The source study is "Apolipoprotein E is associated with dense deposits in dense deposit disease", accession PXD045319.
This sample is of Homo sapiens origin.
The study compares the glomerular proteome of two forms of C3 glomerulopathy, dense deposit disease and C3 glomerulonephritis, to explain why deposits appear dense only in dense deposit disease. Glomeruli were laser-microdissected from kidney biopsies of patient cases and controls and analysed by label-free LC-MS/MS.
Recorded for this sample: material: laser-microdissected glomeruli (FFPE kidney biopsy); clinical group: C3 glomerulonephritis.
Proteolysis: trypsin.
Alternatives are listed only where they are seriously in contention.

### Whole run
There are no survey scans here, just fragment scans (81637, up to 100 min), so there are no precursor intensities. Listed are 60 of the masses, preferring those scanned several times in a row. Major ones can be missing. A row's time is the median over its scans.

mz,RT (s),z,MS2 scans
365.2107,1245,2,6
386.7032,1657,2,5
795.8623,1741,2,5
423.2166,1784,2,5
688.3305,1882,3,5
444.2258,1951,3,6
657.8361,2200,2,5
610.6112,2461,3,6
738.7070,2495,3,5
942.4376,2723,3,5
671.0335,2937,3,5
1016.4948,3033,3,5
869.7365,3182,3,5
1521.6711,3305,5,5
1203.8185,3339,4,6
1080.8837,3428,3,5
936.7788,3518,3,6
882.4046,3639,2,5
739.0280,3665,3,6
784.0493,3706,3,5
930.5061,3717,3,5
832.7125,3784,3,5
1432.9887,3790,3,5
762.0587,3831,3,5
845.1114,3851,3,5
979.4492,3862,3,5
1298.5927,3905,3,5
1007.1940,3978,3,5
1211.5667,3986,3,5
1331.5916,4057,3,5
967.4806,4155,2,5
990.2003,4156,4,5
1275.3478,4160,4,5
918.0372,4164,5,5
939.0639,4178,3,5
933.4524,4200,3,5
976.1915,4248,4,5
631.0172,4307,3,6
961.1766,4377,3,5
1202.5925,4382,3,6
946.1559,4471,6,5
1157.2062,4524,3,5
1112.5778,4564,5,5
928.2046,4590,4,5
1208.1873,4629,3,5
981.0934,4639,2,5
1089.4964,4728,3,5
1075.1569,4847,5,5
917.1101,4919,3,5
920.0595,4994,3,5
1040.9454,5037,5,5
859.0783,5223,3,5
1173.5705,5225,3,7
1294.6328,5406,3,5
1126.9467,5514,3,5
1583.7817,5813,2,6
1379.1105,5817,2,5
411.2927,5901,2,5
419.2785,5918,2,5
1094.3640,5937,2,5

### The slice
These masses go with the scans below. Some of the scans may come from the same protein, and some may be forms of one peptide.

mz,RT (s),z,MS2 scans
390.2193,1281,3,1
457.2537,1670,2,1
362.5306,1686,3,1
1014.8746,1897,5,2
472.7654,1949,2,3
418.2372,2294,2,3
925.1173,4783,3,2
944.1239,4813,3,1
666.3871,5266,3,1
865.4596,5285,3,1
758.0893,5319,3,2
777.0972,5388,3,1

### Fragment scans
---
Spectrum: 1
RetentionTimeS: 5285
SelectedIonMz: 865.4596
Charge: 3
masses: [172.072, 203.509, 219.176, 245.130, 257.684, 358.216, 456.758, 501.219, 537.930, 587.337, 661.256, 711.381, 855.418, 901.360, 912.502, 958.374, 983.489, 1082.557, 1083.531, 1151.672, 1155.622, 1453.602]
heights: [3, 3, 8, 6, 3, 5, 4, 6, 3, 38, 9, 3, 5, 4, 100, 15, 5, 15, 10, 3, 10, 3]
Sequence: GGGEELAQLAGVPFLGSVPLDPALMR (90%)
Source protein: Cytosolic Fe-S cluster assembly factor NUBP2 (NUBP2, Q9Y5Y2)
What each peak is: b3+ at 172.072; int(PF) at 245.130; int(PFL) at 358.216; y8++ at 456.758; y5+ at 587.337; b9+ at 855.418; y8+ at 912.502; b11+ at 983.489; b12+ at 1082.557; y11+ at 1155.622

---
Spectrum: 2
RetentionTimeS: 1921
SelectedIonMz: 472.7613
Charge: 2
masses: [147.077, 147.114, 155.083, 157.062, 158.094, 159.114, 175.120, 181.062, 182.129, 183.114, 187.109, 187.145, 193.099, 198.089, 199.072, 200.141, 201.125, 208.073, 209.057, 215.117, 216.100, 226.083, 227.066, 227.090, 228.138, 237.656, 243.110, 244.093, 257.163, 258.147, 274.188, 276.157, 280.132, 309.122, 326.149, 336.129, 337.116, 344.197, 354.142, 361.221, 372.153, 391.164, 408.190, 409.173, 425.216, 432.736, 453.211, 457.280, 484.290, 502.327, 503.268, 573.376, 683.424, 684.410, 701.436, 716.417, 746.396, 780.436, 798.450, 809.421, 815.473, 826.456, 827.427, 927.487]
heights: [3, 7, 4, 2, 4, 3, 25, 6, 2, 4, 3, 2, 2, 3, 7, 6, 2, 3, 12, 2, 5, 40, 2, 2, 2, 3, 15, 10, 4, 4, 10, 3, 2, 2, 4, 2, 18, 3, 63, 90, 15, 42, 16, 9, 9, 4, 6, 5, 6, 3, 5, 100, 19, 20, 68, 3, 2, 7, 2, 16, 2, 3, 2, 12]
Sequence: ENQVLSVR (99%)
Source protein: Bone marrow stromal antigen 2 (BST2, Q10589)
What each peak is: y1-NH3+ at 158.094; int(SV-CO) at 159.114; y1+ at 175.120; int(LS-H2O) at 183.114; int(SV) at 187.109; int(QV-CO) at 200.141; int(LS) at 201.125; int(NQ-CO) at 215.117; a2+ at 216.100; b2-H2O+ at 226.083; b2-NH3+ at 227.066; int(QV) at 228.138; y4++ at 237.656; int(NQ) at 243.110; b2+ at 244.093; y2-NH3+ at 257.163; y2+ at 274.188; y3-NH3+ at 344.197; b3-H2O+ at 354.142; y3+ at 361.221; b3+ at 372.153; b4-H2O+ at 453.211; y4-NH3+ at 457.280; y5+ at 573.376; y6-H2O+ at 683.424; y6-NH3+ at 684.410; y6+ at 701.436; y7-NH3+ at 798.450; y7+ at 815.473

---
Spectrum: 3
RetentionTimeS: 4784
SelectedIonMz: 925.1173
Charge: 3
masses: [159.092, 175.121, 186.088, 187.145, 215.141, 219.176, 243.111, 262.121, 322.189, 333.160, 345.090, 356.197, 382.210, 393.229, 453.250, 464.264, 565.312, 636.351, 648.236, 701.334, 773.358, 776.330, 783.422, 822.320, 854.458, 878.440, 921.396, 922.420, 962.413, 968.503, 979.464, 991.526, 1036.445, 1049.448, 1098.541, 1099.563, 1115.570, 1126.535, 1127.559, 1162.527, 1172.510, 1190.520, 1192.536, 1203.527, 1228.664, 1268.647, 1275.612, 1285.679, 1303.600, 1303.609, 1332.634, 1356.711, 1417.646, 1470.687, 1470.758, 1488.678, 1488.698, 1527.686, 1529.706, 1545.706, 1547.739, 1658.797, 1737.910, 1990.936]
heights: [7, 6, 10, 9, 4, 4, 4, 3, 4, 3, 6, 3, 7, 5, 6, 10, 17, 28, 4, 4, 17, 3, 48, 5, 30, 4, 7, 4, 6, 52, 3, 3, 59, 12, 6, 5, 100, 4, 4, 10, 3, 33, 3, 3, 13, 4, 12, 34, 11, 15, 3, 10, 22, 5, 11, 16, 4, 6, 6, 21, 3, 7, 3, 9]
Sequence: TLGEYHGYDPGINAGIFNAFATAAFR (99%)
Source protein: Peroxidasin homolog (PXDN, Q92626)
What each peak is: y1+ at 175.121; int(NA) at 186.088; a2+ at 187.145; b2+ at 215.141; int(NAG) at 243.111; int(FN) at 262.121; y2+ at 322.189; int(FNA) at 333.160; int(GINA) at 356.197; int(PGIN) at 382.210; y3+ at 393.229; int(PGINA) at 453.250; y4+ at 464.264; y5+ at 565.312; y6+ at 636.351; b6+ at 701.334; b15++ at 773.358; y7+ at 783.422; y8+ at 854.458; y9+ at 968.503; b9+ at 1036.445; y10-NH3+ at 1098.541; y10+ at 1115.570; a11+ at 1162.527; b11-H2O+ at 1172.510; b11+ at 1190.520; y11+ at 1228.664; y12-NH3+ at 1268.647; a12+ at 1275.612; y12+ at 1285.679; b12+ at 1303.600; y13+ at 1356.711; b13+ at 1417.646; b14-H2O+ at 1470.687; y14+ at 1470.758; b14+ at 1488.678; b15-H2O+ at 1527.686; b15+ at 1545.706; b16+ at 1658.797; y17+ at 1737.910; b19+ at 1990.936

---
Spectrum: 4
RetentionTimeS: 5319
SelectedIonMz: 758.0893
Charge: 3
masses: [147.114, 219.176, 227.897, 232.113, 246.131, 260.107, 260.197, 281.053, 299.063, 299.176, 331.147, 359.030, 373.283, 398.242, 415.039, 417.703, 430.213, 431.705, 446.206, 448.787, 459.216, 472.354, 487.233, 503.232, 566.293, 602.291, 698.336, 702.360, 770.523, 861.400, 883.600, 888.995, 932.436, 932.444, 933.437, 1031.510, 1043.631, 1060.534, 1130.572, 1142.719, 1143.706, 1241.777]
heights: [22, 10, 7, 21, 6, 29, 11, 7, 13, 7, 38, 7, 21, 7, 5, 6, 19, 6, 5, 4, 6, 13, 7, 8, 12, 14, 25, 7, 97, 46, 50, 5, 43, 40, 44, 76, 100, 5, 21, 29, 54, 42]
Sequence: C(cam)VAVGPGGYAVVVC(cam)IGQIVLLK (99%)
Source protein: WD repeat-containing protein 1 (WDR1, O75083)
What each peak is: y1+ at 147.114; a2+ at 232.113; b2+ at 260.107; y2+ at 260.197; b3+ at 331.147; y3+ at 373.283; int(GQIV) at 398.242; b4+ at 430.213; int(PGGYA) at 446.206; y4+ at 472.354; b5+ at 487.233; b8+ at 698.336; y7+ at 770.523; b9+ at 861.400; y8+ at 883.600; b10+ at 932.436; b10+ 13C at 933.437; b11+ at 1031.510; y9+ at 1043.631; b12+ at 1130.572; y10+ at 1142.719; y11+ at 1241.777

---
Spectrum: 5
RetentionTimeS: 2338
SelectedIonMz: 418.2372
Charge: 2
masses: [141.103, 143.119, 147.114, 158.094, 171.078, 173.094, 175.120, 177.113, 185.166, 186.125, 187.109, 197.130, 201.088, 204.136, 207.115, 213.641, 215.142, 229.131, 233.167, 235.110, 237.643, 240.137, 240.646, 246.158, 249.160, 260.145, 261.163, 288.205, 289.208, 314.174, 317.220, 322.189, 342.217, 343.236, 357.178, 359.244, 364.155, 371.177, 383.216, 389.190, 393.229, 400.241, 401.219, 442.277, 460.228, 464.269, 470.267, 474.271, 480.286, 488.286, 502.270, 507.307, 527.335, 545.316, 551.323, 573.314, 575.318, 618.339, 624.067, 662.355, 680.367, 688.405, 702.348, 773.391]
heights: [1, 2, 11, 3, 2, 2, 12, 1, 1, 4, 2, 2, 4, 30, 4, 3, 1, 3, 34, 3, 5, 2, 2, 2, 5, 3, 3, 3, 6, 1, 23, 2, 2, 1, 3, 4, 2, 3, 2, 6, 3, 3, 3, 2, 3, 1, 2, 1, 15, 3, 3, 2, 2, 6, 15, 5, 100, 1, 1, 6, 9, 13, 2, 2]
Sequence: FISELAR (99%)
Source protein: Cytoplasmic FMR1-interacting protein 1 (CYFIP1, Q7L576) (or a close relative)
What each peak is: y1-NH3+ at 158.094; y1+ at 175.120; y2-NH3+ at 229.131; a2+ at 233.167; y2+ at 246.158; b2+ at 261.163; int(ELA) at 314.174; y3-NH3+ at 342.217; y3+ at 359.244; y4+ at 488.286; y5+ at 575.318; y6+ at 688.405
Probably mixed in: MKEIAEAYLGK (3+, m/z 418.23): y1+ at 147.114; y2+ at 204.136; b2+ at 260.145; y3+ at 317.220; b3+ at 389.190; y4+ at 480.286; b4+ at 502.270; y5+ at 551.323; b5+ at 573.314; y6+ at 680.367; b7+ at 773.391

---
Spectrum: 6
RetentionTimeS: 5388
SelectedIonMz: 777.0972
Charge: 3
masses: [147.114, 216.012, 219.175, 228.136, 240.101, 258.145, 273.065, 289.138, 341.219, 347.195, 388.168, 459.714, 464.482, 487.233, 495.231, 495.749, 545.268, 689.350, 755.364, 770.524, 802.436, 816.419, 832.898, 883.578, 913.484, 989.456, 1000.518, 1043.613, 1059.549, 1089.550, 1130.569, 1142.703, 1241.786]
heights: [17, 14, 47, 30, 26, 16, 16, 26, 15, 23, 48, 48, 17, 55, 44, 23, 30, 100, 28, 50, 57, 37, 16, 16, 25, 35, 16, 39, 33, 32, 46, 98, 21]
Sequence: (cam)-C(cam)VAVGPGGYAVVVC(cam)IGQIVLLK (35%)
Source protein: WD repeat-containing protein 1 (WDR1, O75083), if the peptide is right
What each peak is: y1+ at 147.114; int(AVG) at 228.136; a2+ at 289.138; int(QIV) at 341.219; b3+ at 388.168; b4+ at 487.233; b8+ at 755.364; y7+ at 770.524; b10+ at 989.456; y9+ at 1043.613; y10+ at 1142.703; y11+ at 1241.786

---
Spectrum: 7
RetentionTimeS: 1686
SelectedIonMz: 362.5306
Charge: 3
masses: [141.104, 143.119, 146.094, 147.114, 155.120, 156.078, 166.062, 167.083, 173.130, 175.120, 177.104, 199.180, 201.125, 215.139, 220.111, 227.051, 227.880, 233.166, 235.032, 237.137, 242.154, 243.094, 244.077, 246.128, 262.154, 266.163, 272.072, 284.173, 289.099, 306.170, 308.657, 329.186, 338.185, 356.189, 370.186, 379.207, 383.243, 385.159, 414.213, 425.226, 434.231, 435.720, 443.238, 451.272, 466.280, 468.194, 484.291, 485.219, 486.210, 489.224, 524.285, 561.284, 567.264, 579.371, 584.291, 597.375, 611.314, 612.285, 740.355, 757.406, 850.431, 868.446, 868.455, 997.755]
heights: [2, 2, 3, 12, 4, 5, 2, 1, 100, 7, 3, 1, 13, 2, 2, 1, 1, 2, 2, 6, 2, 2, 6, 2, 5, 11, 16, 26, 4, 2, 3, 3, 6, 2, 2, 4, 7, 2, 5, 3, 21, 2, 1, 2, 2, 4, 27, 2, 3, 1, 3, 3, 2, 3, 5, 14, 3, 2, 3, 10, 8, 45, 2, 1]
Sequence: SIQC(cam)LTVHK (99%)
Source protein: WD repeat-containing protein 1 (WDR1, O75083)
What each peak is: y1+ at 147.114; a2+ at 173.130; b2+ at 201.125; int(LT) at 215.139; int(VH) at 237.137; y2-H2O+ at 266.163; y2+ at 284.173; int(QC(cam)) at 289.099; b3+ at 329.186; int(TVH) at 338.185; y6++ at 379.207; y3+ at 383.243; y7-H2O++ at 434.231; y7++ at 443.238; int(LTVH) at 451.272; y4-H2O+ at 466.280; y4+ at 484.291; y5-H2O+ at 579.371; b5-H2O+ at 584.291; y5+ at 597.375; y6+ at 757.406; y7-NH3+ at 868.446

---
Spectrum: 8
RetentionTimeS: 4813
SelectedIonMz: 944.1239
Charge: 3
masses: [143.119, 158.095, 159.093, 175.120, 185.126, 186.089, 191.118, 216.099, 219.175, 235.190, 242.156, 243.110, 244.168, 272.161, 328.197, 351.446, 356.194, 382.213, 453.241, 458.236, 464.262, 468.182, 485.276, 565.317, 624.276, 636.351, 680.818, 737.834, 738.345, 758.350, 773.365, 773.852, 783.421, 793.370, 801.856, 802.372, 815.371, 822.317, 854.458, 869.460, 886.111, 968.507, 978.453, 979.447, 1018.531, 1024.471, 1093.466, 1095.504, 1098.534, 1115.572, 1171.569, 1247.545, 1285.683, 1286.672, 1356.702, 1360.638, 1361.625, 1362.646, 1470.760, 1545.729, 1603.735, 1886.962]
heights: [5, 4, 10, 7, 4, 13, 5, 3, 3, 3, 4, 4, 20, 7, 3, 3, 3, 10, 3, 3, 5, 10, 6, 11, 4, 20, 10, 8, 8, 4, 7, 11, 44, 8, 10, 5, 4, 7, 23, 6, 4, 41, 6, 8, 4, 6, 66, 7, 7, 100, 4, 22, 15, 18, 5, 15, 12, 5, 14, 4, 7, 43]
Sequence: (cam)-TLGEYHGYDPGINAGIFNAFATAAFR (25%); alternatively TLGEYH(cam)GYDPGINAGIFNAFATAAFR (20%); alternatively TLGE(cam)YHGYDPGINAGIFNAFATAAFR (10%)
Positional isomers that this scan does not fully resolve.
Source protein: Peroxidasin homolog (PXDN, Q92626), if the peptide is right
What each peak is for the leading candidate: y1-NH3+ at 158.095; y1+ at 175.120; int(NA) at 186.089; int(NAG) at 243.110; a2+ at 244.168; b2+ at 272.161; int(GINA) at 356.194; int(PGIN) at 382.213; b4+ at 458.236; y4+ at 464.262; y5+ at 565.317; b11++ at 624.276; y6+ at 636.351; b12++ at 680.818; b13++ at 737.834; b6+ at 758.350; b14++ at 773.365; y7+ at 783.421; b15-NH3++ at 793.370; b15++ at 801.856; b7+ at 815.371; y8+ at 854.458; y17++ at 869.460; y9+ at 968.507; b8+ at 978.453; b19++ at 1024.471; b9+ at 1093.466; y10-NH3+ at 1098.534; y10+ at 1115.572; b11+ at 1247.545; y12+ at 1285.683; y13+ at 1356.702; b12+ at 1360.638; y14+ at 1470.760; b14+ at 1545.729

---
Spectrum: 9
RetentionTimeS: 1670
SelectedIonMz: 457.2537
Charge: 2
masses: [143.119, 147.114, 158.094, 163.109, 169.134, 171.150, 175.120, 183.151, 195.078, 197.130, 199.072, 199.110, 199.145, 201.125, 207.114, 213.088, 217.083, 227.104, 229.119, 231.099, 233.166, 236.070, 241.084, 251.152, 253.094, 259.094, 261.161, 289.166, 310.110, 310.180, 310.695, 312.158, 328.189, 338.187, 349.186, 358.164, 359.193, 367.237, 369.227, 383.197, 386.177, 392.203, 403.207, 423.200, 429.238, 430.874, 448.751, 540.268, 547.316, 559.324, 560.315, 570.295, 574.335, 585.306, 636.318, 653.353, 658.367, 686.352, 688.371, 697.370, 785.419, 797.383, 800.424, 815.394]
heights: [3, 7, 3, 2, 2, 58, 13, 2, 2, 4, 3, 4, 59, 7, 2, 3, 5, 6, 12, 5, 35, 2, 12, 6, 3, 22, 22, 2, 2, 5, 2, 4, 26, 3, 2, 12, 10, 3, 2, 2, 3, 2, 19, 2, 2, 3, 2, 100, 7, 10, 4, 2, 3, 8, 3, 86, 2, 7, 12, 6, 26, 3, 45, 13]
Sequence: LFLHNNR (99%)
Source protein: Peroxidasin homolog (PXDN, Q92626)
What each peak is: y1-NH3+ at 158.094; y1+ at 175.120; a2+ at 233.166; int(LH) at 251.152; b2+ at 261.161; y2+ at 289.166; y3-NH3+ at 386.177; y6-NH3++ at 392.203; y3+ at 403.207; parent-NH3++ at 448.751; y4+ at 540.268; y5-NH3+ at 636.318; y5+ at 653.353; y6+ at 800.424

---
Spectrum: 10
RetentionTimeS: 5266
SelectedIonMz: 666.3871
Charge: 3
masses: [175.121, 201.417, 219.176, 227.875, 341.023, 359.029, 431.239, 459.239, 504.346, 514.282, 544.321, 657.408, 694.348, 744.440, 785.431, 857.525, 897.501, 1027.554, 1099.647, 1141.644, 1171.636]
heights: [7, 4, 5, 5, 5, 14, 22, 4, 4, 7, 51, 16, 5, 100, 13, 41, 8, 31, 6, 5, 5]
Sequence: MKEPLSVLEILSLIQQR (99%)
Source protein: Exocyst complex component 3-like protein 2 (EXOC3L2, Q2M3D2)
What each peak is: y1+ at 175.121; y3+ at 431.239; b9++ at 514.282; y4+ at 544.321; y5+ at 657.408; y6+ at 744.440; b7+ at 785.431; y7+ at 857.525; b9+ at 1027.554; y9+ at 1099.647

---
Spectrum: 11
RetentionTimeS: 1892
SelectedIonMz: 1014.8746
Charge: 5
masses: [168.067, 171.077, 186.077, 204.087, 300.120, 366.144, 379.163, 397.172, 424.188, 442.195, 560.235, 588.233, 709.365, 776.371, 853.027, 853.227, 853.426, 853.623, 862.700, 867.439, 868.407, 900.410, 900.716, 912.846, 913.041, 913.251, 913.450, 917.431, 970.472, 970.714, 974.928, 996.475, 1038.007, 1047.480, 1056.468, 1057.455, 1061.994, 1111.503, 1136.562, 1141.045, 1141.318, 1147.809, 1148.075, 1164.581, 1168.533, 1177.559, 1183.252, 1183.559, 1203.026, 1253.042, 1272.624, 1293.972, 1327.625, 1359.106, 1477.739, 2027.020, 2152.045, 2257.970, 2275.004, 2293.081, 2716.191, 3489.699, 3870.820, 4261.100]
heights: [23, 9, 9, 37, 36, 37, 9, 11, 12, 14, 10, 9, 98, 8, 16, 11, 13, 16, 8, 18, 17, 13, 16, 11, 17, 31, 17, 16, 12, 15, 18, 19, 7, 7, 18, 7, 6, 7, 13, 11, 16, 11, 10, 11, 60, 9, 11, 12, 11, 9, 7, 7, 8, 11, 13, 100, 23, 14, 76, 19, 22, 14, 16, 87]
Sequence: none found

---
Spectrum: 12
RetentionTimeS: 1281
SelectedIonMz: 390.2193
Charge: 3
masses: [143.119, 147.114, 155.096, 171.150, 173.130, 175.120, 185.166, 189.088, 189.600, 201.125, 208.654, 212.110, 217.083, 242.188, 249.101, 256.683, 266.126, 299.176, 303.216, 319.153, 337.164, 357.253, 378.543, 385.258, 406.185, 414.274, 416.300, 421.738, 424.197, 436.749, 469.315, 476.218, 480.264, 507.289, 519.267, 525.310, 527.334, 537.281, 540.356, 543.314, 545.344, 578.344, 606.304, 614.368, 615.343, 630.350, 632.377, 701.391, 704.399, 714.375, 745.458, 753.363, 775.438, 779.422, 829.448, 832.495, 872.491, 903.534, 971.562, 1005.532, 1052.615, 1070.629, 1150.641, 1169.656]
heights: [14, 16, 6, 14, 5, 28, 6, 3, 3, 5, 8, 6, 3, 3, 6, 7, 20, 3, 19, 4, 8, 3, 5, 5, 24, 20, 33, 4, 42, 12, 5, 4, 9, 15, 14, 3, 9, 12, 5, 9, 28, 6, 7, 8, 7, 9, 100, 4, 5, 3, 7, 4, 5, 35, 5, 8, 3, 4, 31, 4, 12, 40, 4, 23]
Sequence: HQASISELKR (99%)
Source protein: Band 4.1-like protein 2 (EPB41L2, O43491)
What each peak is: int(SI-CO) at 173.130; y1+ at 175.120; int(SE-CO) at 189.088; int(SI) at 201.125; y3++ at 208.654; int(SE) at 217.083; int(LK) at 242.188; b2-NH3+ at 249.101; b2+ at 266.126; y2+ at 303.216; b3-H2O+ at 319.153; b3+ at 337.164; b4-H2O+ at 406.185; y3+ at 416.300; b4+ at 424.197; y9-H2O++ at 507.289; b5-H2O+ at 519.267; y4-H2O+ at 527.334; b5+ at 537.281; y4+ at 545.344; b6-H2O+ at 606.304; y5-H2O+ at 614.368; y5+ at 632.377; y6+ at 745.458; b7+ at 753.363; y7+ at 832.495; y8+ at 903.534

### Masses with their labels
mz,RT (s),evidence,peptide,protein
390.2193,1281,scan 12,HQASISELKR,EPB41L2
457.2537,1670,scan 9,LFLHNNR,PXDN
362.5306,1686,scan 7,SIQC(cam)LTVHK,WDR1
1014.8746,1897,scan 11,no label,-
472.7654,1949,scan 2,ENQVLSVR,BST2
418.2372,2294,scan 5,FISELAR,CYFIP1 (or a close relative)
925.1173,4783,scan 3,TLGEYHGYDPGINAGIFNAFATAAFR,PXDN
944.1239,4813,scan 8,(cam)-TLGEYHGYDPGINAGIFNAFATAAFR (only a guess),"PXDN, if the peptide is right"
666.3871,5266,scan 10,MKEPLSVLEILSLIQQR,EXOC3L2
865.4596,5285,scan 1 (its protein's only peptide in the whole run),GGGEELAQLAGVPFLGSVPLDPALMR,NUBP2 (rests on one peptide)
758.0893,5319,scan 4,C(cam)VAVGPGGYAVVVC(cam)IGQIVLLK,WDR1
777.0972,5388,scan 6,(cam)-C(cam)VAVGPGGYAVVVC(cam)IGQIVLLK (only a guess),"WDR1, if the peptide is right"

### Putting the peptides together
- Scans 3 and 9: 2 peptides of Peroxidasin homolog (PXDN, Q92626). These scans cover residues 163-169 and 1046-1071 of its 1479 residues. Scan 8 may belong here too.
- Scans 4 and 7: 2 peptides of WD repeat-containing protein 1 (WDR1, O75083). These scans cover residues 322-330 and 412-433 of its 606 residues. Scan 6 may belong here too.